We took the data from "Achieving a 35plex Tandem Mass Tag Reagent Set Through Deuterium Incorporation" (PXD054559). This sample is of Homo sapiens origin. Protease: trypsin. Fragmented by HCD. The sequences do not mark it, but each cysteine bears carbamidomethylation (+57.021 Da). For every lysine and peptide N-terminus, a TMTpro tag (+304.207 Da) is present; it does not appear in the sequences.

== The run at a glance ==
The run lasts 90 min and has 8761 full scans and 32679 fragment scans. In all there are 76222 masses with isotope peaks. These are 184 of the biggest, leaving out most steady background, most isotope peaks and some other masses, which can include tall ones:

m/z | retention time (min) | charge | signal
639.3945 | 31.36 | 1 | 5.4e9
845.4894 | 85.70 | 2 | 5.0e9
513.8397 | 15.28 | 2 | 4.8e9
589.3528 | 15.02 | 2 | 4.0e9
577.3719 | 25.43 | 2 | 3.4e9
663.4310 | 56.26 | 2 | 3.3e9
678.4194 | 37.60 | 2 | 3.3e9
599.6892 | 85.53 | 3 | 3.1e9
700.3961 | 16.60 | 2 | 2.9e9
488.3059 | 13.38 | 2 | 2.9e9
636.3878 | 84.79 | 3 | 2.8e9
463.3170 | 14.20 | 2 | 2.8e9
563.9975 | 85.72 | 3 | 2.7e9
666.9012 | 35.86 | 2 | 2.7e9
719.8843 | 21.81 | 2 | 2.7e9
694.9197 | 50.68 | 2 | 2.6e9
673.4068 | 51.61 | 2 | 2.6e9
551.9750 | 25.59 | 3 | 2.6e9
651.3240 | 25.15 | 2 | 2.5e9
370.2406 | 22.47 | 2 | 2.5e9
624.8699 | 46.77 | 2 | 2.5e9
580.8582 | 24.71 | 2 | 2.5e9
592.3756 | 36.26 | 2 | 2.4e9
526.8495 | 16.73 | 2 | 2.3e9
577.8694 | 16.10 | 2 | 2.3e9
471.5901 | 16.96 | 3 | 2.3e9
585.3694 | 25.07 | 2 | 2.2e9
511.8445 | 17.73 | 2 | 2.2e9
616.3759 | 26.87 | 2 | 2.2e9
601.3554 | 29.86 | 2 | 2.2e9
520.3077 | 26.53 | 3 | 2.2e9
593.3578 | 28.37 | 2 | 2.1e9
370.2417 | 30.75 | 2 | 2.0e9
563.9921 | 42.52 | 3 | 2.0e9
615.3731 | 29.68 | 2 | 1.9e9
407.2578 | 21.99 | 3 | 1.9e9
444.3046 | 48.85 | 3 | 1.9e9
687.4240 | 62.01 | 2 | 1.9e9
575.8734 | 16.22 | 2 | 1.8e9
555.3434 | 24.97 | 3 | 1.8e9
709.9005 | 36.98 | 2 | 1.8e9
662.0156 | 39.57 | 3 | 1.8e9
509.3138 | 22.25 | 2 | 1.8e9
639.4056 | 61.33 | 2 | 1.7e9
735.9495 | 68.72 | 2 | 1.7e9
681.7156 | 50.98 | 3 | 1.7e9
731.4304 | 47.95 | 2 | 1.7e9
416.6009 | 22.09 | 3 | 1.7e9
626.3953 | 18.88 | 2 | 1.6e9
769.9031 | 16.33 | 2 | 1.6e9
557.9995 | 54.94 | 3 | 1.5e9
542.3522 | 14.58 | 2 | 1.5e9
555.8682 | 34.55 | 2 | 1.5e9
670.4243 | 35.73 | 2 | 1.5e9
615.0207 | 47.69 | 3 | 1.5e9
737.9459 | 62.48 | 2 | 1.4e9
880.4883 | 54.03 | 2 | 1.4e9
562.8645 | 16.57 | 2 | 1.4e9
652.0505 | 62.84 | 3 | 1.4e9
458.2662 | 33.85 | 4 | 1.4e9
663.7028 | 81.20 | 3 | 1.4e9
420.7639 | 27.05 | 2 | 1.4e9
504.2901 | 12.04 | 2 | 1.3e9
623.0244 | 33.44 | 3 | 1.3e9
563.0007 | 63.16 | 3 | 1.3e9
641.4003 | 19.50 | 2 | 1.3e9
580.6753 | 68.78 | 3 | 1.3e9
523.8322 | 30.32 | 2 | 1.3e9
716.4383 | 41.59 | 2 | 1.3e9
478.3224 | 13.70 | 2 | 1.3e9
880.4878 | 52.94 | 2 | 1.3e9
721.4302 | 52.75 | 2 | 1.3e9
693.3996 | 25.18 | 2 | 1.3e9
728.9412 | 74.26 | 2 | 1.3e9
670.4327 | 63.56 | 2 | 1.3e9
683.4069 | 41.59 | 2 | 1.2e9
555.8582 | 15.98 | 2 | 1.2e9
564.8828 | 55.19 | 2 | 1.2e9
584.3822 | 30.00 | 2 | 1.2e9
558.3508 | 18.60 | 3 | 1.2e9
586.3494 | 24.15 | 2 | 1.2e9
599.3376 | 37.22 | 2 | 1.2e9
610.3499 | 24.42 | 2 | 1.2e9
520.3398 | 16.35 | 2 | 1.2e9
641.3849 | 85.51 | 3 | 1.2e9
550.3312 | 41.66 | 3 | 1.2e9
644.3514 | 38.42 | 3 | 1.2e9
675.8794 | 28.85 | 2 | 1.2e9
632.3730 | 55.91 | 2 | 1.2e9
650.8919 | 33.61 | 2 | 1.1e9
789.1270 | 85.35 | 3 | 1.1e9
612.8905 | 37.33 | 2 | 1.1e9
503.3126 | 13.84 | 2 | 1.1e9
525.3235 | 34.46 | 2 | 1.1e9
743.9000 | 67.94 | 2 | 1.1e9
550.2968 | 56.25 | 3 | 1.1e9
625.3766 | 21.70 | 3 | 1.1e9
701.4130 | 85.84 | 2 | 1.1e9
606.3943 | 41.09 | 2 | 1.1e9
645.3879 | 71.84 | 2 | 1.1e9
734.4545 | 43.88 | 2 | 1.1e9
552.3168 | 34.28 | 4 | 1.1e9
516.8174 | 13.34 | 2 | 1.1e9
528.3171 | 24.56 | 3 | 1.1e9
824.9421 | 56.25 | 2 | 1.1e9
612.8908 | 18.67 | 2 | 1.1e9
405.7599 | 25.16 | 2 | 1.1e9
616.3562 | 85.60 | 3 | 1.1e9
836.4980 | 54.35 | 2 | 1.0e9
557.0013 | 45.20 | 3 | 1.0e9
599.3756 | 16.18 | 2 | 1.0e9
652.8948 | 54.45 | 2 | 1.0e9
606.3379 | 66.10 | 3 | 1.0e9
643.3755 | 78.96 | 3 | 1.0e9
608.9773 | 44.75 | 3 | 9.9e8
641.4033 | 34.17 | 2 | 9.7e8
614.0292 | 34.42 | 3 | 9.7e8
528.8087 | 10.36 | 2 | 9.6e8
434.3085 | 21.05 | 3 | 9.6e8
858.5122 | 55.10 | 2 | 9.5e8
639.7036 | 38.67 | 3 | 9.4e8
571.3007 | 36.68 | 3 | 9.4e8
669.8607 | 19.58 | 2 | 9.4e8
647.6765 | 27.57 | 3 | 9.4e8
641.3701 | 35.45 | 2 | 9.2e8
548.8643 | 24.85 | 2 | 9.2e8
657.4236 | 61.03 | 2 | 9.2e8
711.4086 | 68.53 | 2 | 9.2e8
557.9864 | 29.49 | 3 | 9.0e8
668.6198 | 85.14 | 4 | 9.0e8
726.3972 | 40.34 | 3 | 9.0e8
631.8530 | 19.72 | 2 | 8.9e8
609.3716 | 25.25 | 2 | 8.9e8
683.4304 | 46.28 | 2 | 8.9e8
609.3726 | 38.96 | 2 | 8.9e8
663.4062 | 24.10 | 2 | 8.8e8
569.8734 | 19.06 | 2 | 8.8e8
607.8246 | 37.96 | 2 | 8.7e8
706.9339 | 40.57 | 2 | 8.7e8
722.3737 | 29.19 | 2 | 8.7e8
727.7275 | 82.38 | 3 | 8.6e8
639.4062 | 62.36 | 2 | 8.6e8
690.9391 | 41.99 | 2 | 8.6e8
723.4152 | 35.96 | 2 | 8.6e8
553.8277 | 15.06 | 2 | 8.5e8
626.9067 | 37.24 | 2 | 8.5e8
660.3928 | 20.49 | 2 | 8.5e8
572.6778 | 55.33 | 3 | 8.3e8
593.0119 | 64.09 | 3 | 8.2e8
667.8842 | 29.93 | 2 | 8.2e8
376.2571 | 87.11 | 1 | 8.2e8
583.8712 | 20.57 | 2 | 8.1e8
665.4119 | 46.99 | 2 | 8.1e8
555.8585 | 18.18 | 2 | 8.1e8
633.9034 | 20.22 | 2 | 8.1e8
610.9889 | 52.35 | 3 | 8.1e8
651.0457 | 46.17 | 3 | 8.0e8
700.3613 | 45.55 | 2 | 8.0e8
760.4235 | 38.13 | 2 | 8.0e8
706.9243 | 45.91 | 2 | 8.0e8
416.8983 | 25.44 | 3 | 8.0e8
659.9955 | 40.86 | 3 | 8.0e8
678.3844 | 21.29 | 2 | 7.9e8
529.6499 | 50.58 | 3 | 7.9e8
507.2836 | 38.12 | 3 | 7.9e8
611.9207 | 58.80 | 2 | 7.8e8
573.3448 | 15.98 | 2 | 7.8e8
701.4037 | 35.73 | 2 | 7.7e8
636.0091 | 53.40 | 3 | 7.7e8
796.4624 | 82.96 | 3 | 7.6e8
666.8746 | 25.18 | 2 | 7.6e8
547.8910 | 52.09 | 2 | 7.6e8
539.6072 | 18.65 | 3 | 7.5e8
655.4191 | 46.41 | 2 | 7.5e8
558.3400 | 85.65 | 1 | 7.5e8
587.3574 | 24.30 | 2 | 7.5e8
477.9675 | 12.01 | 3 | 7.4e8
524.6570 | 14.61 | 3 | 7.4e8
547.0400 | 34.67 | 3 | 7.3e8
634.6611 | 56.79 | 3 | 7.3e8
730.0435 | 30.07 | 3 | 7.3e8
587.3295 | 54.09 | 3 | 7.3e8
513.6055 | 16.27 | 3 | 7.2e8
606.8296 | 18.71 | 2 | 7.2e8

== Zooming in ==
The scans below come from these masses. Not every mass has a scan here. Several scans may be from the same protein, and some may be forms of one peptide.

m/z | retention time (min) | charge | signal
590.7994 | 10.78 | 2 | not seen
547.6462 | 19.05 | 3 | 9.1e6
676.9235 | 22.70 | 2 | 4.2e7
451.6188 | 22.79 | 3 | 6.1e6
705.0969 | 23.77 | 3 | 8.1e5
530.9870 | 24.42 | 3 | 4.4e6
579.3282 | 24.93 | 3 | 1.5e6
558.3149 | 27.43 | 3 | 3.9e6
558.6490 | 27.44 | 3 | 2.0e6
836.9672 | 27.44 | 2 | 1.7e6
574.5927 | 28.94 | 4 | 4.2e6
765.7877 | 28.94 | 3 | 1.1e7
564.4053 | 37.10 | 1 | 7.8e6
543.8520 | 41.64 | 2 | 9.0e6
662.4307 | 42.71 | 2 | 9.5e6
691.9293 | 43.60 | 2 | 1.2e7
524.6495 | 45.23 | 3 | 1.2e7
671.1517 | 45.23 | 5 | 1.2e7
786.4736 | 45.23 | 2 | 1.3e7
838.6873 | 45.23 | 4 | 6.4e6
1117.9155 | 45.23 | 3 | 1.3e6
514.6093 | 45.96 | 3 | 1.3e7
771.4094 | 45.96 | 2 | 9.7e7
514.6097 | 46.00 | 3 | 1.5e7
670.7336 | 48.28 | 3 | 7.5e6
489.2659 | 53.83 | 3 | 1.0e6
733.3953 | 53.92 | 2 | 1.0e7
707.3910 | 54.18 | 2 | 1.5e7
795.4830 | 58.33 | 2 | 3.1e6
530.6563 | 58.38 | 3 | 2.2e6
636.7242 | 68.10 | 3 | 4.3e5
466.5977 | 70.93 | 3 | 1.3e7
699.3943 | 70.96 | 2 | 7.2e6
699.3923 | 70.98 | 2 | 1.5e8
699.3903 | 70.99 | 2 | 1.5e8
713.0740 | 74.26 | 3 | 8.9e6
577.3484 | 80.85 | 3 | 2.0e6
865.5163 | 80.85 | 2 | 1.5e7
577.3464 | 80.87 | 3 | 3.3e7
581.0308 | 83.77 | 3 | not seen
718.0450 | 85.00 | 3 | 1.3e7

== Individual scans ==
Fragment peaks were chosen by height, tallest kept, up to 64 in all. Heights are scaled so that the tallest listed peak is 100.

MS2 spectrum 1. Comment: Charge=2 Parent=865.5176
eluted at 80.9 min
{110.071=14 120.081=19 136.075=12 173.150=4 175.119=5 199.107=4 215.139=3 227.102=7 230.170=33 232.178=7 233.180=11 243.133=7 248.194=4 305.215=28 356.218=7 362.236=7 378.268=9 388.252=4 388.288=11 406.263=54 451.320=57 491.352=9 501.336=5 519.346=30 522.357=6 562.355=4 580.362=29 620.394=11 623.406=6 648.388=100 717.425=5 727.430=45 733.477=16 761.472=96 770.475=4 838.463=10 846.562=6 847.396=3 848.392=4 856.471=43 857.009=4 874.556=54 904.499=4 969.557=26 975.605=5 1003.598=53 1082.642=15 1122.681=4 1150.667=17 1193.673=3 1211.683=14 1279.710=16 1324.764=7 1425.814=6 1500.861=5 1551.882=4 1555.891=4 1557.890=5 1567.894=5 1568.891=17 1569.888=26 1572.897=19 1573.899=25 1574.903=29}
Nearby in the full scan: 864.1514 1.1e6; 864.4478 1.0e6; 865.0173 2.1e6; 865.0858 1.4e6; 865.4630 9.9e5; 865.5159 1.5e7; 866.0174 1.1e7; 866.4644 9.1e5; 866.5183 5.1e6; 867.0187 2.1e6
Assigned peaks: 451.320 = y1 +K; 580.362 = y2 +E; 727.430 = y3 +F; 856.471 = y4 +E; 969.557 = y5 +I; 1082.642 = y6 +L; 1211.683 = y7 +E; 1324.764 = y8 +I; 406.263 = b1 +T; 519.346 = b2 +I; 648.388 = b3 +E; 761.472 = b4 +L; 874.556 = b5 +I; 1003.598 = b6 +E; 1150.667 = b7 +F; 1279.710 = b8 +E; 562.355 = y2-H2O; 838.463 = y4-H2O; 1193.673 = y7-H2O; 501.336 = b2-H2O; 378.268 = a1; 491.352 = a2; 620.394 = a3; 733.477 = a4; 846.562 = a5; 975.605 = a6; 857.009 = p-NH3++; 215.139 = int. IE-CO; 243.133 = int. IE; 356.218 = int. IEL; 120.081 = imm. F; 305.215 = tag ion
Matches:
1. TIELIEFEK (prob. 99%)
From: DNA-directed RNA polymerase III subunit RPC2 (POLR3B, Q9NW08)

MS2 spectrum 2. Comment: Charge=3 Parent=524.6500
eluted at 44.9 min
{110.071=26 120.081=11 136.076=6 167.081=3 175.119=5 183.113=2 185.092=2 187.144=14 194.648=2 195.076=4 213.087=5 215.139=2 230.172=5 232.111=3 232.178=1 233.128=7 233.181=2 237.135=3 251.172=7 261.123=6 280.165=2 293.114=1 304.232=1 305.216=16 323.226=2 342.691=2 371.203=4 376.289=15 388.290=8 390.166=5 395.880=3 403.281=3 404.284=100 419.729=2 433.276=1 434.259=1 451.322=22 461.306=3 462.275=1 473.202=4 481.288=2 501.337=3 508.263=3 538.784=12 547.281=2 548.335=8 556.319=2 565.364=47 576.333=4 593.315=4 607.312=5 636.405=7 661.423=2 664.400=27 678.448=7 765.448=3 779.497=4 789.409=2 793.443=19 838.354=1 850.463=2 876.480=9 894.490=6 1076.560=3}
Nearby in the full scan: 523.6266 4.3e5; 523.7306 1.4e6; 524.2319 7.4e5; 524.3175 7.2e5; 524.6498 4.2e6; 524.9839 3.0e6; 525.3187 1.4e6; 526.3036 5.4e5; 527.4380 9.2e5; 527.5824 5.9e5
Assigned peaks: 451.322 = y1 +K; 565.364 = y2 +N; 678.448 = y3 +L; 779.497 = y4 +T; 404.284 = b1 +V; 501.337 = b2 +P; 664.400 = b3 +Y; 793.443 = b4 +E; 894.490 = b5 +T; 548.335 = y2-NH3; 661.423 = y3-NH3; 876.480 = b5-H2O; 376.289 = a1; 636.405 = a3; 765.448 = a4; 187.144 = int. TL-CO; 215.139 = int. TL; 233.128 = int. PY-CO; 261.123 = int. PY; 293.114 = int. YE; 390.166 = int. PYE; 136.076 = imm. Y; 305.216 = tag ion
Matches:
1. VPYETLNK (prob. 99%)
From: E3 ubiquitin-protein transferase MAEA (MAEA, Q7L5Y9)

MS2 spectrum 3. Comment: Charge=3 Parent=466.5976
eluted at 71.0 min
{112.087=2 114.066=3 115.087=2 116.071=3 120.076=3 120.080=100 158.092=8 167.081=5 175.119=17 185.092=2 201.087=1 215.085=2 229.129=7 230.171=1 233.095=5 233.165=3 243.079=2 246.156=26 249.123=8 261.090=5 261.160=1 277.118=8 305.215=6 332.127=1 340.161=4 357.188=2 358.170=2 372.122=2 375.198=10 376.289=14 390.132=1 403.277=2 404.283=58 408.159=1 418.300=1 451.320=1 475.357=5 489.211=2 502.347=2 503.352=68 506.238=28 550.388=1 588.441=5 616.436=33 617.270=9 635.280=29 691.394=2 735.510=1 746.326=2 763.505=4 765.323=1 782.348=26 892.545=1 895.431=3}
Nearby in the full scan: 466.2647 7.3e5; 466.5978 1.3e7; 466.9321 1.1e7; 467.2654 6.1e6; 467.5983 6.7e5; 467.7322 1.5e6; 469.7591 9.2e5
Assigned peaks: 175.119 = y1 +R; 246.156 = y2 +A; 375.198 = y3 +E; 506.238 = y4 +M; 635.280 = y5 +E; 782.348 = y6 +F; 895.431 = y7 +L; 404.283 = b1 +V; 503.352 = b2 +V; 616.436 = b3 +L; 763.505 = b4 +F; 892.545 = b5 +E; 158.092 = y1-NH3; 229.129 = y2-NH3; 357.188 = y3-H2O; 358.170 = y3-NH3; 489.211 = y4-NH3; 617.270 = y5-H2O; 765.323 = y6-NH3; 376.289 = a1; 475.357 = a2; 588.441 = a3; 735.510 = a4; 201.087 = int. EA; 233.095 = int. EM-CO; 233.165 = int. LF-CO; 243.079 = int. EM-H2O; 249.123 = int. FE-CO; 261.090 = int. EM; 261.160 = int. LF; 277.118 = int. FE; 332.127 = int. MEA; 372.122 = int. EME-H2O; 390.132 = int. EME; 408.159 = int. FEM; 112.087 = imm. R-NH3; 120.080 = imm. F; 305.215 = tag ion
Matches:
1. VVLFEMEAR (prob. 99%)
From: Copine-3 (CPNE3, O75131)

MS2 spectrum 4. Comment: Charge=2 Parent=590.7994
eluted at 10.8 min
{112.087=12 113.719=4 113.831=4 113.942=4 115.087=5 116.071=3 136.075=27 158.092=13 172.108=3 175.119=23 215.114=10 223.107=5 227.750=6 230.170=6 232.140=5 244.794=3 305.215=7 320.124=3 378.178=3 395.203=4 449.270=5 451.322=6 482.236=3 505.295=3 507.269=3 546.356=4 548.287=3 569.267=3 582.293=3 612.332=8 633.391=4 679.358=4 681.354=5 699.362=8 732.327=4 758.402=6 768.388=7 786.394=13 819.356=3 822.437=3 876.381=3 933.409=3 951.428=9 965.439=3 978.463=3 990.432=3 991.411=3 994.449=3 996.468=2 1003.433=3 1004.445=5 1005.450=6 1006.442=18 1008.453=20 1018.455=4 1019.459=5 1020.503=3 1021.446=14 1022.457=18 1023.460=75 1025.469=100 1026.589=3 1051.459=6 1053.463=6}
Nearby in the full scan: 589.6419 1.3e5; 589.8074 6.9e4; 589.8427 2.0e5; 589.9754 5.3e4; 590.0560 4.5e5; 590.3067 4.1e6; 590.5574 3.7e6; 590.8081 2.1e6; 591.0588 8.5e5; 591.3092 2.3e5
Assigned peaks: 175.119 = y1 +R; 232.140 = y2 +G; 395.203 = y3 +Y; 482.236 = y4 +S; 569.267 = y5 +S; 732.327 = y6 +Y; 819.356 = y7 +S; 449.270 = b2 +GS; 612.332 = b3 +Y; 699.362 = b4 +S; 786.394 = b5 +S; 158.092 = y1-NH3; 215.114 = y2-NH3; 378.178 = y3-NH3; 681.354 = b4-H2O; 768.388 = b5-H2O; 758.402 = a5; 112.087 = imm. R-NH3; 136.075 = imm. Y; 305.215 = tag ion
Matches:
1. GSYSSYGR (prob. 99%)
From: Transcription factor 4 (TCF4, P15884)

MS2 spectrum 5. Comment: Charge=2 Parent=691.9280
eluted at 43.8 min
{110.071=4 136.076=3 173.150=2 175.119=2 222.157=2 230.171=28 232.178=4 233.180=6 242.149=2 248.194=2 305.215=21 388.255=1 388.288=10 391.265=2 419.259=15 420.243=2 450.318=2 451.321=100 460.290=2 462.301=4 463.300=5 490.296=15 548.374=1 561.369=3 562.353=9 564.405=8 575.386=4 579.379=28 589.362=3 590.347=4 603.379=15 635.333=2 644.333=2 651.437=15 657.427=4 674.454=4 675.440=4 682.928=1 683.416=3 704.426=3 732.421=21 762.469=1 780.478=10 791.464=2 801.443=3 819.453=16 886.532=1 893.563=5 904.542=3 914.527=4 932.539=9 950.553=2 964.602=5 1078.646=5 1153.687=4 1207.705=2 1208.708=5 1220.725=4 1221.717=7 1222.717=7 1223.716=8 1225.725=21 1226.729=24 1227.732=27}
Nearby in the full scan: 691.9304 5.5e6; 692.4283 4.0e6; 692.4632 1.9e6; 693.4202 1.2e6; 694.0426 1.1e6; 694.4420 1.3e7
Assigned peaks: 451.321 = y1 +K; 564.405 = y2 +L; 651.437 = y3 +S; 780.478 = y4 +E; 893.563 = y5 +L; 964.602 = y6 +A; 419.259 = b1 +N; 490.296 = b2 +A; 603.379 = b3 +L; 732.421 = b4 +E; 819.453 = b5 +S; 932.539 = b6 +L; 762.469 = y4-H2O; 801.443 = b5-H2O; 914.527 = b6-H2O; 391.265 = a1; 462.301 = a2; 575.386 = a3; 704.426 = a4; 791.464 = a5; 904.542 = a6; 682.928 = p-H2O++; 683.416 = p-NH3++; 305.215 = tag ion
Matches:
1. NALESLK (prob. 99%)
From: Centromere-associated protein E (CENPE, Q02224)

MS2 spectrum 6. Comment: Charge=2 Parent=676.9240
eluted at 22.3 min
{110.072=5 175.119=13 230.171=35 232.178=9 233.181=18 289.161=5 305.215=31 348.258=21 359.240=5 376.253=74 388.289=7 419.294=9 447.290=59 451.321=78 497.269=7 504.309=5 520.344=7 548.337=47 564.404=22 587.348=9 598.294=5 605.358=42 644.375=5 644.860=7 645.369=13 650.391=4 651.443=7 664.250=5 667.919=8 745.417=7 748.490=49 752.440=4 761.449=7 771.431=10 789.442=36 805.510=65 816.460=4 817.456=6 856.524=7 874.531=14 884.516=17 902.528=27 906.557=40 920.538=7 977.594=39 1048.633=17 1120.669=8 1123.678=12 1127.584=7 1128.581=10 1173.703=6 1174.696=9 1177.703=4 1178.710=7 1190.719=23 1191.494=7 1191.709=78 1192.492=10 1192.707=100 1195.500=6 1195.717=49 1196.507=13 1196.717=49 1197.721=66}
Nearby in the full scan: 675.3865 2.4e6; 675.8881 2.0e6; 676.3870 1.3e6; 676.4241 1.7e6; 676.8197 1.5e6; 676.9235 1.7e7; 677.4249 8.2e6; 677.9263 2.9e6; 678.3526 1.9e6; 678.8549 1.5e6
Assigned peaks: 451.321 = y1 +K; 564.404 = y2 +I; 651.443 = y3 +S; 748.490 = y4 +P; 805.510 = y5 +G; 906.557 = y6 +T; 977.594 = y7 +A; 376.253 = b1 +A; 447.290 = b2 +A; 548.337 = b3 +T; 605.358 = b4 +G; 789.442 = b6 +PS; 902.528 = b7 +I; 587.348 = b4-H2O; 771.431 = b6-H2O; 884.516 = b7-H2O; 348.258 = a1; 419.294 = a2; 520.344 = a3; 761.449 = a6; 874.531 = a7; 667.919 = p-H2O++; 305.215 = tag ion
Matches:
1. AATGPSIK (prob. 99%)
From: Small ribosomal subunit protein RACK1 (RACK1, P63244)

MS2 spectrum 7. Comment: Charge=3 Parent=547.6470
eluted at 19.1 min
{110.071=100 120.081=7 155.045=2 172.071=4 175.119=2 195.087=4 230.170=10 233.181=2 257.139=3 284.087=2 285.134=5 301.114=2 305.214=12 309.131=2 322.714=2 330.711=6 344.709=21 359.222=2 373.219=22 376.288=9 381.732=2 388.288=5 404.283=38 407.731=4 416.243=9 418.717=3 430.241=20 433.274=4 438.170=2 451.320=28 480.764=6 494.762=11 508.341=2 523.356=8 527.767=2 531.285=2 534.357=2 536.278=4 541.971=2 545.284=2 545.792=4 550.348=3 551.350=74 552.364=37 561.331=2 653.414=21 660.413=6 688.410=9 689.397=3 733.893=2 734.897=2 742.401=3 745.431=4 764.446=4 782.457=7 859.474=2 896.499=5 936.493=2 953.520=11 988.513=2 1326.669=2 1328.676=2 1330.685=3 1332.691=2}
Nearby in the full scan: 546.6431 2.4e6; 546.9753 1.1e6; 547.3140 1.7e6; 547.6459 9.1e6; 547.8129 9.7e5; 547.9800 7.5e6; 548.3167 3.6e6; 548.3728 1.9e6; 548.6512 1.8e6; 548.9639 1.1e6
Assigned peaks: 451.320 = y1 +K; 552.364 = y2 +T; 653.414 = y3 +T; 782.457 = y4 +E; 896.499 = y5 +N; 953.520 = y6 +G; 545.792 = y7++ +H; 404.283 = b1 +V; 551.350 = b2 +F; 688.410 = b3 +H; 344.709 = b3++; 745.431 = b4 +G; 373.219 = b4++; 859.474 = b5 +N; 430.241 = b5++; 988.513 = b6 +E; 494.762 = b6++; 545.284 = b7++ +T; 534.357 = y2-H2O; 764.446 = y4-H2O; 936.493 = y6-NH3; 536.278 = b7-H2O++; 376.288 = a1; 523.356 = a2; 660.413 = a3; 541.971 = p-NH3+++; 172.071 = int. GN; 195.087 = int. HG; 257.139 = int. FH-CO; 285.134 = int. FH; 301.114 = int. GNE; 309.131 = int. HGN; 438.170 = int. HGNE; 110.071 = imm. H; 120.081 = imm. F; 305.214 = tag ion
Matches:
1. VFHGNETTK (prob. 99%)
From: Centromere-associated protein E (CENPE, Q02224)

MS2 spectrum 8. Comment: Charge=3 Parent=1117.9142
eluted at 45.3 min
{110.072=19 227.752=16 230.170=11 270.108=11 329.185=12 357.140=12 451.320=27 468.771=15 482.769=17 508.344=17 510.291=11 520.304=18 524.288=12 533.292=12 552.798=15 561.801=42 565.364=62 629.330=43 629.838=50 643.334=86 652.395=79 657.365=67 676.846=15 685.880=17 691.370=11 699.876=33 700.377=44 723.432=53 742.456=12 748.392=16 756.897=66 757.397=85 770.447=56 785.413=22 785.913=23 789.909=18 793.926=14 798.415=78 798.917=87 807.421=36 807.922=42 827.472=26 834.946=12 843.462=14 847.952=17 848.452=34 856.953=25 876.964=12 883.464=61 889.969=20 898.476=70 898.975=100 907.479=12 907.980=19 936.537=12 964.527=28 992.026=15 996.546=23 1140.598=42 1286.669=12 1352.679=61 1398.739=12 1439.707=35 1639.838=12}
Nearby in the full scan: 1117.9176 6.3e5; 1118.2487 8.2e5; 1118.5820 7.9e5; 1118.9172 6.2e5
Assigned peaks: 451.320 = y1 +K; 508.344 = y2 +G; 565.364 = y3 +G; 652.395 = y4 +S; 723.432 = y5 +A; 883.464 = y6 +C; 996.546 = y7 +L; 1140.598 = y9 +GS; 1352.679 = y11 +PD; 676.846 = y11++; 1439.707 = y12 +S; 1639.838 = y14 +TV; 520.304 = b2 +TN; 657.365 = b3 +H; 329.185 = b3++; 770.447 = b4 +I; 827.472 = b5 +G; 964.527 = b6 +H; 482.769 = b6++; 533.292 = b7++ +T; 561.801 = b8++ +G; 643.334 = b9++ +Y; 1398.739 = b10 +L; 699.876 = b10++; 756.897 = b11++ +N; 807.421 = b12++ +T; 856.953 = b13++ +V; 907.479 = b14++ +T; 524.288 = b7-H2O++; 552.798 = b8-H2O++; 798.415 = b12-H2O++; 847.952 = b13-H2O++; 898.476 = b14-H2O++; 742.456 = a4; 936.537 = a6; 270.108 = int. PDG; 357.140 = int. SPDG; 110.072 = imm. H; 700.377 = b10++ 13C; 757.397 = b11++ 13C; 798.917 = b12-H2O++ 13C; 807.922 = b12++ 13C; 848.452 = b13-H2O++ 13C; 898.975 = b14-H2O++ 13C; 907.980 = b14++ 13C
Matches:
1. TNHIGHTGYLNTVTVSPDGSLCASGGK (prob. 99%)
From: Small ribosomal subunit protein RACK1 (RACK1, P63244)

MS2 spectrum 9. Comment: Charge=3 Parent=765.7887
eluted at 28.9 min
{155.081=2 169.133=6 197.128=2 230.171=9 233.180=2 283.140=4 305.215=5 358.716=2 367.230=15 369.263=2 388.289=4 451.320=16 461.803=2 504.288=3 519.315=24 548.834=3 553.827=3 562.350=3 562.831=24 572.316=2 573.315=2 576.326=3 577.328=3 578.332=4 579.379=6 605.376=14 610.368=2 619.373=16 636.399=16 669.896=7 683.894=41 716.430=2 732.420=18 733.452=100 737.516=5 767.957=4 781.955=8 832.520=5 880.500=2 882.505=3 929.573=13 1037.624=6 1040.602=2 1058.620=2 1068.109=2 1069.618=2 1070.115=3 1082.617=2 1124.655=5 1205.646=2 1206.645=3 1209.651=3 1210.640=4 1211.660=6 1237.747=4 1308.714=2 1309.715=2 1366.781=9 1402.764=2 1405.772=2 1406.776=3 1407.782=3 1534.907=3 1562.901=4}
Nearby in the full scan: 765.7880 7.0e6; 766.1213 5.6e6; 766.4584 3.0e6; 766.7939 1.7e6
Assigned peaks: 451.320 = y1 +K; 579.379 = y2 +Q; 636.399 = y3 +G; 733.452 = y4 +P; 367.230 = y4++; 832.520 = y5 +V; 929.573 = y6 +P; 1058.620 = y7 +E; 737.516 = b1 +K; 369.263 = b1++; 461.803 = b3++ +GQ; 1037.624 = b4 +D; 519.315 = b4++; 1124.655 = b5 +S; 562.831 = b5++; 1237.747 = b6 +I; 619.373 = b6++; 1366.781 = b7 +E; 683.894 = b7++; 732.420 = b8++ +P; 1562.901 = b9 +V; 781.955 = b9++; 562.350 = y2-NH3; 716.430 = y4-NH3; 358.716 = y4-NH3++; 1040.602 = y7-H2O; 553.827 = b5-H2O++; 610.368 = b6-H2O++; 1534.907 = a9; 155.081 = int. PG; 169.133 = int. PV-CO; 197.128 = int. PV; 283.140 = int. PGQ; 305.215 = tag ion
Matches:
1. KGQDSIEPVPGQK (prob. 99%)
From: Translation initiation factor eIF2B subunit gamma (EIF2B3, Q9NR50)

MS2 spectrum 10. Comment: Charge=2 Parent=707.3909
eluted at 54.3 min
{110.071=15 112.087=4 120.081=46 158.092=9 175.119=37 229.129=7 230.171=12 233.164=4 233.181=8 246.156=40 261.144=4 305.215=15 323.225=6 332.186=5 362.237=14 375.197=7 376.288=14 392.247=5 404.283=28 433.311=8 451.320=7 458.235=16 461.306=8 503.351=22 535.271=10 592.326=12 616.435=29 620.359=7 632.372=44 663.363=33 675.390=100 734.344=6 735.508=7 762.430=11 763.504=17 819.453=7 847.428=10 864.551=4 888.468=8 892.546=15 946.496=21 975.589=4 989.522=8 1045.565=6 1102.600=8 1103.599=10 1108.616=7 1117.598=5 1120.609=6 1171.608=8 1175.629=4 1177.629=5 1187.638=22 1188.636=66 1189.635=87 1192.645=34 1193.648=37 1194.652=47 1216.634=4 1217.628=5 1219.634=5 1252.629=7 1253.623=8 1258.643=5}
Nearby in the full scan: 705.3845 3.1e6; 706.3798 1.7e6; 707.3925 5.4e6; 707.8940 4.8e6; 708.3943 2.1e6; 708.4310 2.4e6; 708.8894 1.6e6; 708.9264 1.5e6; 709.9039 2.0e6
Relative to scan 3, the neutral mass is about 16.00 Da heavier. Recurring here: scan 3's b1, b2, b3, b4, b5, y1, y2 and y3.
Assigned peaks: 175.119 = y1 +R; 246.156 = y2 +A; 375.197 = y3 +E; 404.283 = b1 +V; 503.351 = b2 +V; 616.435 = b3 +L; 763.504 = b4 +F; 892.546 = b5 +E; 158.092 = y1-NH3; 229.129 = y2-NH3; 458.235 = y4-CH4SO; 734.344 = y6-CH4SO; 847.428 = y7-CH4SO; 946.496 = y8-CH4SO; 975.589 = b6-CH4SO; 376.288 = a1; 735.508 = a4; 864.551 = a5; 675.390 = p-CH4SO++; 112.087 = imm. R-NH3; 120.081 = imm. F; 305.215 = tag ion
Matches:
1. VVLFEM[Oxidation]EAR (prob. 99%)
From: Copine-3 (CPNE3, O75131)

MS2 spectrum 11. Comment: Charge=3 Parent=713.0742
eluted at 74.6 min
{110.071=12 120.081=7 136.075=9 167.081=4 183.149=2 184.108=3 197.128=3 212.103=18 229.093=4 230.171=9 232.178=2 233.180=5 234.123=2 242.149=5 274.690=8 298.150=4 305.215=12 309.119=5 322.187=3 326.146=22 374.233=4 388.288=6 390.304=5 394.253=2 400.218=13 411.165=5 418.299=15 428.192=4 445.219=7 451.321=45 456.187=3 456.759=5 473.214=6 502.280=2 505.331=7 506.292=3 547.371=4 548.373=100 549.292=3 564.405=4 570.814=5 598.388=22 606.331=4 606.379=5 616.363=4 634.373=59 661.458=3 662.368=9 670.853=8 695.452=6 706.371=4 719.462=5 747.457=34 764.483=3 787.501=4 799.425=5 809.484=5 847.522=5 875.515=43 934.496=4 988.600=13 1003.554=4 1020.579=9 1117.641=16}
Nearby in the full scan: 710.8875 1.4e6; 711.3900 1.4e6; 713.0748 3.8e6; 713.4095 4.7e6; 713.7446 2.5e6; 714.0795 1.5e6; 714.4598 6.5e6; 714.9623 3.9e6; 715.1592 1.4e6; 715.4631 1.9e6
Assigned peaks: 451.321 = y1 +K; 548.373 = y2 +P; 274.690 = y2++; 809.484 = y4 +NF; 1020.579 = y6 +PN; 418.299 = b1 +I; 505.331 = b2 +S; 634.373 = b3 +E; 747.457 = b4 +I; 875.515 = b5 +Q; 988.600 = b6 +L; 1117.641 = b7 +E; 1003.554 = y6-NH3; 502.280 = y6-NH3++; 616.363 = b3-H2O; 390.304 = a1; 606.379 = a3; 719.462 = a4; 847.522 = a5; 184.108 = int. PN-CO; 212.103 = int. PN; 229.093 = int. NN; 242.149 = int. IQ; 326.146 = int. PNN; 473.214 = int. PNNF; 120.081 = imm. F; 305.215 = tag ion
Matches:
1. ISEIQLEPNNFPK (prob. 99%)
From: Pseudouridylate synthase PUS7L (PUS7L, Q9H0K6)

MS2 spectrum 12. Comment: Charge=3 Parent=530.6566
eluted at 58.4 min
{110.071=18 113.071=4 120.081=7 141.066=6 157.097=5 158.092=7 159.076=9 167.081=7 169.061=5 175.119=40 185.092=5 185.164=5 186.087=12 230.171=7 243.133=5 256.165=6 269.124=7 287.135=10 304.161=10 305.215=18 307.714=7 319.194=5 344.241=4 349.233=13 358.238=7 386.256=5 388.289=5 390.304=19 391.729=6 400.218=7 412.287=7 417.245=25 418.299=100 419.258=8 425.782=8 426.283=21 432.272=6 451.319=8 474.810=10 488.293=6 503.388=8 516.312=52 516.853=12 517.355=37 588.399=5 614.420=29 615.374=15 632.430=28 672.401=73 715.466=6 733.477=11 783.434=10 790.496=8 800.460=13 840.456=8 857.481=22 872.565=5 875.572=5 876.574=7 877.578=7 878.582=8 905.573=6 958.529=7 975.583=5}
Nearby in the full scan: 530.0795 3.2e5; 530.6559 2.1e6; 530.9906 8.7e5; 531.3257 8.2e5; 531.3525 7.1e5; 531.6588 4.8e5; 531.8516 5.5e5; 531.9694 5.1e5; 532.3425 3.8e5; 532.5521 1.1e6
Assigned peaks: 175.119 = y1 +R; 304.161 = y2 +E; 417.245 = y3 +L; 516.312 = y4 +V; 672.401 = y6 +GV; 800.460 = y7 +Q; 857.481 = y8 +G; 958.529 = y9 +T; 418.299 = b1 +L; 632.430 = b3 +LT; 733.477 = b4 +T; 790.496 = b5 +G; 975.583 = b7 +QG; 158.092 = y1-NH3; 287.135 = y2-NH3; 400.218 = y3-NH3; 783.434 = y7-NH3; 391.729 = y7-H2O++; 840.456 = y8-NH3; 614.420 = b3-H2O; 715.466 = b4-H2O; 390.304 = a1; 503.388 = a2; 141.066 = int. TG-H2O; 157.097 = int. GV; 159.076 = int. TG; 186.087 = int. GQ; 243.133 = int. LE; 256.165 = int. GVV; 305.215 = tag ion
Matches:
1. LLTTGQGVVLER (prob. 99%)
From: NADH dehydrogenase [ubiquinone] 1 alpha subcomplex subunit 10, mitochondrial (NDUFA10, O95299)

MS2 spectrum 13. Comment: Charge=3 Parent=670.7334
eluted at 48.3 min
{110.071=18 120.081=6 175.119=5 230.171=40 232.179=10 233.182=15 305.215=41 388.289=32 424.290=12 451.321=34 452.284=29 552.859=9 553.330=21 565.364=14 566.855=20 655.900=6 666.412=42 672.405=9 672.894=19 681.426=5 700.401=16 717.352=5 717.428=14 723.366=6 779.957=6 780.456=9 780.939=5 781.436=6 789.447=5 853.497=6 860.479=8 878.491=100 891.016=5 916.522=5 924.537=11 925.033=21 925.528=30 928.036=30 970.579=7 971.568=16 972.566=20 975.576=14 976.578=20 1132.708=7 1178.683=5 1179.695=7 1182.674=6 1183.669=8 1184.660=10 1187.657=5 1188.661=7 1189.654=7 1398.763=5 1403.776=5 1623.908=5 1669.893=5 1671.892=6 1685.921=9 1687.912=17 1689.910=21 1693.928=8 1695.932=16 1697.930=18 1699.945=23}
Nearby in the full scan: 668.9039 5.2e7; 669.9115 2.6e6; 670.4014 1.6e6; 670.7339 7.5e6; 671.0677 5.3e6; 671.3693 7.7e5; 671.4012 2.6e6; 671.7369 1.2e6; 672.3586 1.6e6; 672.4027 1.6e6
Assigned peaks: 451.321 = y1 +K; 565.364 = y2 +N; 666.412 = y3 +T; 781.436 = y4 +D; 878.491 = y5 +P; 655.900 = y6++ +K; 779.957 = y8++ +TF; 452.284 = b1 +F; 553.330 = b2 +T; 700.401 = b3 +F; 1132.708 = b4 +K; 566.855 = b4++; 672.894 = b6++ +PD; 860.479 = y5-H2O; 424.290 = a1; 672.405 = a3; 681.426 = int. TFK; 120.081 = imm. F; 305.215 = tag ion; 780.456 = y8++ 13C
Matches:
1. FTFKPDTNK (prob. 99%)
From: Pseudouridylate synthase PUS7L (PUS7L, Q9H0K6)

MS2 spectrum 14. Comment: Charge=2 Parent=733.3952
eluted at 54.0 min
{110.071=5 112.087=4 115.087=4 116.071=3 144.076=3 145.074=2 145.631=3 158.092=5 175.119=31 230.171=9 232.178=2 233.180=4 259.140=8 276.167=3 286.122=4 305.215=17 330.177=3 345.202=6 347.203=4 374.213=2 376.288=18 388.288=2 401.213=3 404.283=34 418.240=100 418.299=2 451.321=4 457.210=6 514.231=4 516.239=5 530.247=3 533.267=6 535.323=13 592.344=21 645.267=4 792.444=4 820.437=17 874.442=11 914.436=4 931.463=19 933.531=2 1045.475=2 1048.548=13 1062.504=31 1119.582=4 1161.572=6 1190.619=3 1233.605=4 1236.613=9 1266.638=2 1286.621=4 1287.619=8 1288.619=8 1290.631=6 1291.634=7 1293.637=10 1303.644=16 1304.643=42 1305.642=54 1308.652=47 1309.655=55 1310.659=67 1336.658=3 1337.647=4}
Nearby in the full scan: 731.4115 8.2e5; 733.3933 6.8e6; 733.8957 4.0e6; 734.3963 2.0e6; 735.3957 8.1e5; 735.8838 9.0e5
Assigned peaks: 175.119 = y1 +R; 276.167 = y2 +T; 347.203 = y3 +A; 418.240 = y4 +A; 533.267 = y5 +D; 874.442 = y8 +PML; 931.463 = y9 +G; 1062.504 = y10 +M; 404.283 = b1 +V; 535.323 = b2 +M; 592.344 = b3 +G; 820.437 = b5 +PM; 933.531 = b6 +L; 1048.548 = b7 +D; 1119.582 = b8 +A; 1190.619 = b9 +A; 158.092 = y1-NH3; 259.140 = y2-NH3; 330.177 = y3-NH3; 401.213 = y4-NH3; 516.239 = y5-NH3; 914.436 = y9-NH3; 1045.475 = y10-NH3; 376.288 = a1; 792.444 = a5; 286.122 = int. MGP; 457.210 = int. PMLD; 112.087 = imm. R-NH3; 305.215 = tag ion
Matches:
1. VMGPMLDAATR (prob. 99%)
From: DNA-directed RNA polymerase III subunit RPC2 (POLR3B, Q9NW08)

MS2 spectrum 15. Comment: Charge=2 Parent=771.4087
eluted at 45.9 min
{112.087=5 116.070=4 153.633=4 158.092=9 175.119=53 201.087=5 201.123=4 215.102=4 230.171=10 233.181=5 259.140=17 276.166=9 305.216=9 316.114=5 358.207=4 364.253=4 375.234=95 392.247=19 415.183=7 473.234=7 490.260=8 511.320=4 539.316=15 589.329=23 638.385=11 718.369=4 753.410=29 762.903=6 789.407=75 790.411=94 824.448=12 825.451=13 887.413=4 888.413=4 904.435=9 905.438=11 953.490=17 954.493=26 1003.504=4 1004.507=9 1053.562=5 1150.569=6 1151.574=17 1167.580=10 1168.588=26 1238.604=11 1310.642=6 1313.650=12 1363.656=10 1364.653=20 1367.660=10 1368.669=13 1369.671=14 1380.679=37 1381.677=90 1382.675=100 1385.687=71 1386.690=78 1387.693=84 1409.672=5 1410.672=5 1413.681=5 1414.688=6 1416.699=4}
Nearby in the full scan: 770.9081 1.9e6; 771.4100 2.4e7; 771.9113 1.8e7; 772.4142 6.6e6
Assigned peaks: 175.119 = y1 +R; 276.166 = y2 +T; 375.234 = y3 +V; 490.260 = y4 +D; 589.329 = y5 +V; 718.369 = y6 +E; 789.407 = y7 +A; 904.435 = y8 +D; 1003.504 = y9 +V; 1150.569 = y10 +F; 392.247 = b1 +S; 539.316 = b2 +F; 638.385 = b3 +V; 753.410 = b4 +D; 824.448 = b5 +A; 953.490 = b6 +E; 1167.580 = b8 +VD; 158.092 = y1-NH3; 259.140 = y2-NH3; 358.207 = y3-NH3; 473.234 = y4-NH3; 887.413 = y8-NH3; 364.253 = a1; 511.320 = a2; 762.903 = p-NH3++; 316.114 = int. DAE; 415.183 = int. VDAE; 112.087 = imm. R-NH3; 305.216 = tag ion; 888.413 = y8-NH3 13C
Matches:
1. SFVDAEVDVTR (prob. 99%)
From: Parafibromin (CDC73, Q6P1J9)

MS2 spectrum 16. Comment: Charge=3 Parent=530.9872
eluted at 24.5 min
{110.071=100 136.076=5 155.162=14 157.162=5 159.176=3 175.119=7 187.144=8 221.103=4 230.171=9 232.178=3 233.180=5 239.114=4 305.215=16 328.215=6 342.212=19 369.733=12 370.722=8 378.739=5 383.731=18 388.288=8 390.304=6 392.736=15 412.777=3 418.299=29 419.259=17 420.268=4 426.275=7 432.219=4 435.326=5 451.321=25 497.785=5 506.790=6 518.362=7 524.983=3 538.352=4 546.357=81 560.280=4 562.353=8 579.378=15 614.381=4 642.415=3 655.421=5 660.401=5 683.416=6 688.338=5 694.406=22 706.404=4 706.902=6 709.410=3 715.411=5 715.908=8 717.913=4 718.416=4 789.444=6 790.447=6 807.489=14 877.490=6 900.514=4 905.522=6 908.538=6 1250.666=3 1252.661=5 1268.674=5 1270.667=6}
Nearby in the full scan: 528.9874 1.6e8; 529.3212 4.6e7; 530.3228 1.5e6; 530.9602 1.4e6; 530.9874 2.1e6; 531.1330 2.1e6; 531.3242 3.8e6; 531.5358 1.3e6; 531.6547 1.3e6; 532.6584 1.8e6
Assigned peaks: 451.321 = y1 +K; 579.378 = y2 +Q; 694.406 = y3 +D; 807.489 = y4 +L; 908.538 = y5 +T; 418.299 = b1 +L; 546.357 = b2 +Q; 683.416 = b3 +H; 342.212 = b3++; 392.736 = b4++ +T; 506.790 = b6++ +LD; 562.353 = y2-NH3; 383.731 = b4-H2O++; 497.785 = b6-H2O++; 390.304 = a1; 518.362 = a2; 655.421 = a3; 524.983 = p-H2O+++; 221.103 = int. HT-H2O; 239.114 = int. HT; 110.071 = imm. H; 305.215 = tag ion
Matches:
1. LQHTLDQK (prob. 99%)
From: E3 ubiquitin-protein ligase TRIM13 (TRIM13, O60858)

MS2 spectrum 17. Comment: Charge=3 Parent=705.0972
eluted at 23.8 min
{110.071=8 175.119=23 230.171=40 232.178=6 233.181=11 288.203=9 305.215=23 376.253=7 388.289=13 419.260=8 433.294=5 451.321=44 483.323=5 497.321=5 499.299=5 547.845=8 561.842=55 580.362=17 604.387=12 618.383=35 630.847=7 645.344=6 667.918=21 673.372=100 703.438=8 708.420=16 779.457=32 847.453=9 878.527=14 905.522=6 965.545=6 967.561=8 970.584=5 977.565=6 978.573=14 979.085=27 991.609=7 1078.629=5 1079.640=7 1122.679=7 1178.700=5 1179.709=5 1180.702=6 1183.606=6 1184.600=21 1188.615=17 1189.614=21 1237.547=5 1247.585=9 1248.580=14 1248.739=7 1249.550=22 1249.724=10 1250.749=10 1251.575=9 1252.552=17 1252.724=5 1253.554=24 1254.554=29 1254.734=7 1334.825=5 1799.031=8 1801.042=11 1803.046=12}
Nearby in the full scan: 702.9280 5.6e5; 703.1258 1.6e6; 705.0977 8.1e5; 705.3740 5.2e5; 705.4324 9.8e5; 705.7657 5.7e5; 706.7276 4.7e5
Assigned peaks: 451.321 = y1 +K; 580.362 = y2 +E; 708.420 = y3 +Q; 779.457 = y4 +A; 878.527 = y5 +V; 991.609 = y6 +I; 433.294 = b2++ +KQ; 497.321 = b3++ +Q; 1122.679 = b4 +E; 561.842 = b4++; 618.383 = b5++ +I; 1334.825 = b6 +V; 667.918 = b6++; 703.438 = b7++ +A; 305.215 = tag ion
Matches:
1. KQQEIVAQEK (prob. 99%)
From: Centromere-associated protein E (CENPE, Q02224)

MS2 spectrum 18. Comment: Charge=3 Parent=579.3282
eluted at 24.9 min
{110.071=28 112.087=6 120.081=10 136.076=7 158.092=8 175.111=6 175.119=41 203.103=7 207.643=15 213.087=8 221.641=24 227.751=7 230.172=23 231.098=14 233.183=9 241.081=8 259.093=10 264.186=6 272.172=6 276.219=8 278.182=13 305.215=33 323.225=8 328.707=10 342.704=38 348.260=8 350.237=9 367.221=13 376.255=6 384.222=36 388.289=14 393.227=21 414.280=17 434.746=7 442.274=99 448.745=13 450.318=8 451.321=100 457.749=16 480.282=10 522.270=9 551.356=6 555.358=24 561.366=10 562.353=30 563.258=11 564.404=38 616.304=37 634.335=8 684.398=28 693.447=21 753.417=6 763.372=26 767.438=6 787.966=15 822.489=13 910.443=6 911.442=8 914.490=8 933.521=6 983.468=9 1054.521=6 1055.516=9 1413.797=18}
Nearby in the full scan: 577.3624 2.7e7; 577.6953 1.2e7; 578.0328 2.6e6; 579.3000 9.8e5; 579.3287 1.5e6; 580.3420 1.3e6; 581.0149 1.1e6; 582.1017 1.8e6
Assigned peaks: 451.321 = y1 +K; 564.404 = y2 +L; 693.447 = y3 +E; 822.489 = y4 +E; 442.274 = b1 +H; 221.641 = b1++; 555.358 = b2 +L; 278.182 = b2++; 684.398 = b3 +E; 342.704 = b3++; 393.227 = b4++ +T; 914.490 = b5 +E; 457.749 = b5++; 522.270 = b6++ +E; 933.521 = y5-H2O; 767.438 = b4-H2O; 384.222 = b4-H2O++; 448.745 = b5-H2O++; 414.280 = a1; 203.103 = int. ET-CO; 213.087 = int. ET-H2O; 231.098 = int. ET; 241.081 = int. EE-H2O; 259.093 = int. EE; 110.071 = imm. H; 305.215 = tag ion
Matches:
1. HLETEEELK (prob. 99%)
From: Centromere-associated protein E (CENPE, Q02224)

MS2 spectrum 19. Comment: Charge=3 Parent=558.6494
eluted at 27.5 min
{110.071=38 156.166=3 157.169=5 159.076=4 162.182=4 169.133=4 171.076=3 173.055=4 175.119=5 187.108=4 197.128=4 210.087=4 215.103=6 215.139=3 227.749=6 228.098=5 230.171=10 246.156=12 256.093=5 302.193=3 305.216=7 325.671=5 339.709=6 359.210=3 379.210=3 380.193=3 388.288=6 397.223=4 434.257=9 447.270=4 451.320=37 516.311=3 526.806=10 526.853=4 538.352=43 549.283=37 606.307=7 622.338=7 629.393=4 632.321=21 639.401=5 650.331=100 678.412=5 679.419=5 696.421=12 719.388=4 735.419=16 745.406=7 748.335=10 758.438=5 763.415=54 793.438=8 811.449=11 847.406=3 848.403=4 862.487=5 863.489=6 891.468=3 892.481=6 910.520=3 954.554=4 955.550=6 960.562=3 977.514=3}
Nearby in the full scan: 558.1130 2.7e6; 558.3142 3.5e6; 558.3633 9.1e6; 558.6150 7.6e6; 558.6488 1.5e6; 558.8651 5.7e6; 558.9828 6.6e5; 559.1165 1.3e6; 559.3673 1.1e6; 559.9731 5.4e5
Assigned peaks: 451.320 = y1 +K; 538.352 = y2 +S; 639.401 = y3 +T; 696.421 = y4 +G; 811.449 = y5 +D; 910.520 = y6 +V; 434.257 = b1 +E; 549.283 = b2 +D; 650.331 = b3 +T; 763.415 = b4 +I; 862.487 = b5 +V; 977.514 = b6 +D; 678.412 = y4-H2O; 339.709 = y4-H2O++; 793.438 = y5-H2O; 397.223 = y5-H2O++; 632.321 = b3-H2O; 745.406 = b4-H2O; 622.338 = a3; 735.419 = a4; 159.076 = int. GT; 173.055 = int. DG; 187.108 = int. VD-CO; 197.128 = int. TI-H2O; 215.103 = int. VD; 215.139 = int. TI; 305.216 = tag ion; 679.419 = y4-H2O 13C; 863.489 = b5 13C
Matches:
1. EDTIVDGTSK with an M+1 precursor (prob. 99%)
From: Pseudouridylate synthase PUS7L (PUS7L, Q9H0K6)

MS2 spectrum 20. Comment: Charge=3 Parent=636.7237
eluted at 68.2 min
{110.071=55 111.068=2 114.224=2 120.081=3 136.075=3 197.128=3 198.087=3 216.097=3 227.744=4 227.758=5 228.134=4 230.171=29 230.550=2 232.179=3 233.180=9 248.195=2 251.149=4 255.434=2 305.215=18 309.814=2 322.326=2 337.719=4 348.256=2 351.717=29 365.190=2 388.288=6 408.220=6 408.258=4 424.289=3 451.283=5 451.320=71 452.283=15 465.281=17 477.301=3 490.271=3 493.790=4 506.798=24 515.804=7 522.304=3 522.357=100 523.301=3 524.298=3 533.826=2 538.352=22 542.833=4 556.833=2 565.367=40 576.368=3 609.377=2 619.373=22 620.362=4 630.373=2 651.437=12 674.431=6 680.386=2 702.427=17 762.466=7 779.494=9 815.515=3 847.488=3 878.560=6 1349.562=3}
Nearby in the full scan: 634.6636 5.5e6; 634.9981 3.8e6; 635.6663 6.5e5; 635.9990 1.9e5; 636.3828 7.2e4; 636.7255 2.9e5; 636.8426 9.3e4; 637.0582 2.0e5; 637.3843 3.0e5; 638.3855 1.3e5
Assigned peaks: 451.320 = y1 +K; 538.352 = y2 +S; 651.437 = y3 +L; 779.494 = y4 +Q; 878.560 = y5 +V; 452.283 = b1 +F; 565.367 = b2 +L; 702.427 = b3 +H; 351.717 = b3++; 815.515 = b4 +L; 408.258 = b4++; 465.281 = b5++ +N; 515.804 = b6++ +T; 762.466 = y4-NH3; 506.798 = b6-H2O++; 620.362 = b8-H2O++; 424.289 = a1; 674.431 = a3; 198.087 = int. NT-H2O; 216.097 = int. NT; 228.134 = int. LN; 251.149 = int. LH; 110.071 = imm. H; 120.081 = imm. F; 305.215 = tag ion
Matches:
1. FLHLNTVQLSK (prob. 99%)
From: GPI ethanolamine phosphate transferase 2, catalytic subunit (PIGG, Q5H8A4)

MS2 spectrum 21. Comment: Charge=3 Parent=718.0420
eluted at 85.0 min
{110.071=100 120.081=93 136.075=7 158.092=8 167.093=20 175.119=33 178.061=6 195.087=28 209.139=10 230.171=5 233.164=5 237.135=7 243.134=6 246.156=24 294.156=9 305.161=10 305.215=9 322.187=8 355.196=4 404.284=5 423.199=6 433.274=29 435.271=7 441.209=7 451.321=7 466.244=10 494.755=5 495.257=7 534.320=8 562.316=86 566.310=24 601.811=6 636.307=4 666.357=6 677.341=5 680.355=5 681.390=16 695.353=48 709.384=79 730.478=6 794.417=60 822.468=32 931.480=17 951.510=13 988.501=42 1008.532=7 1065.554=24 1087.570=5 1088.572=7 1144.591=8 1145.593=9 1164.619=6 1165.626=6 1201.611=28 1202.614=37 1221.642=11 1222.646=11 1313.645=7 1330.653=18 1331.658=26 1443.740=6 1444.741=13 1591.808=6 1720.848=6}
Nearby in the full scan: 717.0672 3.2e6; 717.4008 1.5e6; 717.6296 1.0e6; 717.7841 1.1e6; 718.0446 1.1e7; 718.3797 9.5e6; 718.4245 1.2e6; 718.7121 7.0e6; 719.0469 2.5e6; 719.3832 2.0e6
Assigned peaks: 175.119 = y1 +R; 322.187 = y2 +F; 435.271 = y3 +L; 566.310 = y4 +M; 695.353 = y5 +E; 794.417 = y6 +V; 931.480 = y7 +H; 466.244 = y7++; 988.501 = y8 +G; 494.755 = y8++; 1087.570 = y9 +V; 1144.591 = y10 +G; 1201.611 = y11 +G; 1330.653 = y12 +E; 1443.740 = y13 +L; 433.274 = b1 +Q; 562.316 = b2 +E; 709.384 = b3 +F; 822.468 = b4 +L; 951.510 = b5 +E; 1008.532 = b6 +G; 1065.554 = b7 +G; 1164.619 = b8 +V; 1221.642 = b9 +G; 158.092 = y1-NH3; 305.161 = y2-NH3; 677.341 = y5-H2O; 534.320 = a2; 681.390 = a3; 167.093 = int. GH-CO; 195.087 = int. GH; 209.139 = int. HV-CO; 237.135 = int. HV; 243.134 = int. LE; 294.156 = int. VGH; 423.199 = int. GHVE; 110.071 = imm. H; 120.081 = imm. F; 305.215 = tag ion; 1088.572 = y9 13C; 1145.593 = y10 13C; 1165.626 = b8 13C; 1202.614 = y11 13C; 1222.646 = b9 13C; 1331.658 = y12 13C
Matches:
1. QEFLEGGVGHVEMLFR (prob. 99%)
From: WD repeat domain phosphoinositide-interacting protein 3 (WDR45B, Q5MNZ6)

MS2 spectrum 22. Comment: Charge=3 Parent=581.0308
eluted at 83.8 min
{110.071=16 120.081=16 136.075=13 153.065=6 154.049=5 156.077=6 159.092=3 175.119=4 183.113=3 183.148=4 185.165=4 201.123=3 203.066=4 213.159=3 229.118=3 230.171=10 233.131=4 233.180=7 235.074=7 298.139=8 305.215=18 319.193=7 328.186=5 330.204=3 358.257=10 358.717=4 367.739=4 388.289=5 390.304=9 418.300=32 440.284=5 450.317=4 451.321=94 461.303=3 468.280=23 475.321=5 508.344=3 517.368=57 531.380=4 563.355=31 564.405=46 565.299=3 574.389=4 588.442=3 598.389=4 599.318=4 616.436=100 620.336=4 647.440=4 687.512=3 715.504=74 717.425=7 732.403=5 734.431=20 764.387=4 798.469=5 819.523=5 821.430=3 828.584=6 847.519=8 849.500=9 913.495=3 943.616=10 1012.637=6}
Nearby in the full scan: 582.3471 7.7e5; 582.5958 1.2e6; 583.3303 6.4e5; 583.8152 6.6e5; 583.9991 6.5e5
Assigned peaks: 451.321 = y1 +K; 564.405 = y2 +I; 798.469 = y4 +SM[Oxidation]; 913.495 = y5 +D; 418.300 = b1 +I; 517.368 = b2 +V; 616.436 = b3 +V; 715.504 = b4 +V; 828.584 = b5 +L; 943.616 = b6 +D; 647.440 = y3-CH4SO; 849.500 = y5-CH4SO; 1012.637 = b7-H2O; 390.304 = a1; 588.442 = a3; 687.512 = a4; 185.165 = int. VL-CO; 201.123 = int. LD-CO; 203.066 = int. DS; 213.159 = int. VL; 229.118 = int. LD; 235.074 = int. SM[Oxidation]; 328.186 = int. VLD; 305.215 = tag ion
Matches:
1. IVVVLDSM[Oxidation]IK (prob. 99%)
From: WD repeat domain phosphoinositide-interacting protein 3 (WDR45B, Q5MNZ6)

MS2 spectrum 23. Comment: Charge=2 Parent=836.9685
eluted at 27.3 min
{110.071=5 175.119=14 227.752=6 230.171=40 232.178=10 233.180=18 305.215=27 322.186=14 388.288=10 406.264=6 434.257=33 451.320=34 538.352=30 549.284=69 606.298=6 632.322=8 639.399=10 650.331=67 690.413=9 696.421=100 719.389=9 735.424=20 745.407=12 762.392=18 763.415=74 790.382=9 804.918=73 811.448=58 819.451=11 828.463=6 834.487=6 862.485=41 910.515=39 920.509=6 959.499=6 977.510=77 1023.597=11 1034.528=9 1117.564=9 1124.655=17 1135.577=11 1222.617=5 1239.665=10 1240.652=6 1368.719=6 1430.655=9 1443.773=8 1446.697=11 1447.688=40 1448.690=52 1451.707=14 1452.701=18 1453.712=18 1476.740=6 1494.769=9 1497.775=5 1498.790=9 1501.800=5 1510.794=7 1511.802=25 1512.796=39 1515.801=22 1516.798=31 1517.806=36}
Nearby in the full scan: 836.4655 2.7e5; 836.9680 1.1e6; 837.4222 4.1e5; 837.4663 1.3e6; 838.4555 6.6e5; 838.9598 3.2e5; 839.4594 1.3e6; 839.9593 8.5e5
Assigned peaks: 451.320 = y1 +K; 538.352 = y2 +S; 639.399 = y3 +T; 696.421 = y4 +G; 811.448 = y5 +D; 910.515 = y6 +V; 1023.597 = y7 +I; 1124.655 = y8 +T; 1239.665 = y9 +D; 434.257 = b1 +E; 549.284 = b2 +D; 650.331 = b3 +T; 763.415 = b4 +I; 862.485 = b5 +V; 977.510 = b6 +D; 1034.528 = b7 +G; 1135.577 = b8 +T; 1222.617 = b9 +S; 632.322 = b3-H2O; 745.407 = b4-H2O; 959.499 = b6-H2O; 1117.564 = b8-H2O; 406.264 = a1; 735.424 = a4; 834.487 = a5; 305.215 = tag ion
Matches:
1. EDTIVDGTSK (prob. 99%)
From: Pseudouridylate synthase PUS7L (PUS7L, Q9H0K6)

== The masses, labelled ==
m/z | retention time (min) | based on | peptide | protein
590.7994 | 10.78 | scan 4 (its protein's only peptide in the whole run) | GSYSSYGR | TCF4 (rests on one peptide)
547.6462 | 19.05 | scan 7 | VFHGNETTK | CENPE
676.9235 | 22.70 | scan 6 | AATGPSIK | RACK1
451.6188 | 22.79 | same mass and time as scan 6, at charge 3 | AATGPSIK | RACK1
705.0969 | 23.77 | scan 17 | KQQEIVAQEK | CENPE
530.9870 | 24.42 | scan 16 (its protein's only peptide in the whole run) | LQHTLDQK | TRIM13 (rests on one peptide)
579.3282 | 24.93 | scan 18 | HLETEEELK | CENPE
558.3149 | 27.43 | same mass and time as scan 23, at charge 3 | EDTIVDGTSK | PUS7L
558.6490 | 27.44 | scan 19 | EDTIVDGTSK with an M+1 precursor | PUS7L
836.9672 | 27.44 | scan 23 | EDTIVDGTSK | PUS7L
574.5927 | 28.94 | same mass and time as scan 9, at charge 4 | KGQDSIEPVPGQK | EIF2B3
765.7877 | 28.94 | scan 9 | KGQDSIEPVPGQK | EIF2B3
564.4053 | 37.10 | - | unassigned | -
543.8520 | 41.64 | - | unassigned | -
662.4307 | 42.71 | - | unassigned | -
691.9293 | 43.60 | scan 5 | NALESLK | CENPE
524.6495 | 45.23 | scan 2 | VPYETLNK | MAEA
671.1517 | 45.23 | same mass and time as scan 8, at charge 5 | TNHIGHTGYLNTVTVSPDGSLCASGGK | RACK1
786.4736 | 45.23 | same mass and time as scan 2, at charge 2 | VPYETLNK | MAEA
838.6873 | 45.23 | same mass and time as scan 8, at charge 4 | TNHIGHTGYLNTVTVSPDGSLCASGGK | RACK1
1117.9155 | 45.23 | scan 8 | TNHIGHTGYLNTVTVSPDGSLCASGGK | RACK1
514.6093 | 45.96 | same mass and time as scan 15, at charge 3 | SFVDAEVDVTR | CDC73
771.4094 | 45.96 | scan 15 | SFVDAEVDVTR | CDC73
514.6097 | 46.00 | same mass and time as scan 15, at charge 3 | SFVDAEVDVTR | CDC73
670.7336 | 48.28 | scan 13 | FTFKPDTNK | PUS7L
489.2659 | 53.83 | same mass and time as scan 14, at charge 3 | VMGPMLDAATR | POLR3B
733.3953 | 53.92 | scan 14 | VMGPMLDAATR | POLR3B
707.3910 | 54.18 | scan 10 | VVLFEM[Oxidation]EAR | CPNE3
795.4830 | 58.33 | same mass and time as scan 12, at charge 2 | LLTTGQGVVLER | NDUFA10
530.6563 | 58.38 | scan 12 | LLTTGQGVVLER | NDUFA10
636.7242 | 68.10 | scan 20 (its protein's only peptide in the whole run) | FLHLNTVQLSK | PIGG (rests on one peptide)
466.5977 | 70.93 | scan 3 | VVLFEMEAR | CPNE3
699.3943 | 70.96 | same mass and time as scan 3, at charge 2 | VVLFEMEAR | CPNE3
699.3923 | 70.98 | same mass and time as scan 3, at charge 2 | VVLFEMEAR | CPNE3
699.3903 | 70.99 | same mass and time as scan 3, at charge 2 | VVLFEMEAR | CPNE3
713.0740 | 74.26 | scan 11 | ISEIQLEPNNFPK | PUS7L
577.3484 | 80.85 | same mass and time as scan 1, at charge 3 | TIELIEFEK | POLR3B
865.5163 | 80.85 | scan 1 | TIELIEFEK | POLR3B
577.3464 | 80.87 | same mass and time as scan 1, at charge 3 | TIELIEFEK | POLR3B
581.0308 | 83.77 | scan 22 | IVVVLDSM[Oxidation]IK | WDR45B
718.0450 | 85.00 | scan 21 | QEFLEGGVGHVEMLFR | WDR45B

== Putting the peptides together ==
- Scans 1 and 14: 2 peptides of DNA-directed RNA polymerase III subunit RPC2 (POLR3B, Q9NW08). These scans cover residues 724-732 and 790-800 of its 1133 residues.
- Scans 5, 7, 17 and 18: 4 peptides of Centromere-associated protein E (CENPE, Q02224). These scans cover residues 52-60, 968-974, 1096-1105 and 1472-1480 of its 2701 residues.
- Scans 6 and 8: 2 peptides of Small ribosomal subunit protein RACK1 (RACK1, P63244). These scans cover residues 186-212 and 250-257 of its 317 residues.
- Scans 11, 13, 19 and 23: 3 peptides of Pseudouridylate synthase PUS7L (PUS7L, Q9H0K6). These scans cover residues 57-69, 108-117 and 231-239 of its 701 residues.
- Scans 21 and 22: 2 peptides of WD repeat domain phosphoinositide-interacting protein 3 (WDR45B, Q5MNZ6). These scans cover residues 47-62 and 112-121 of its 344 residues.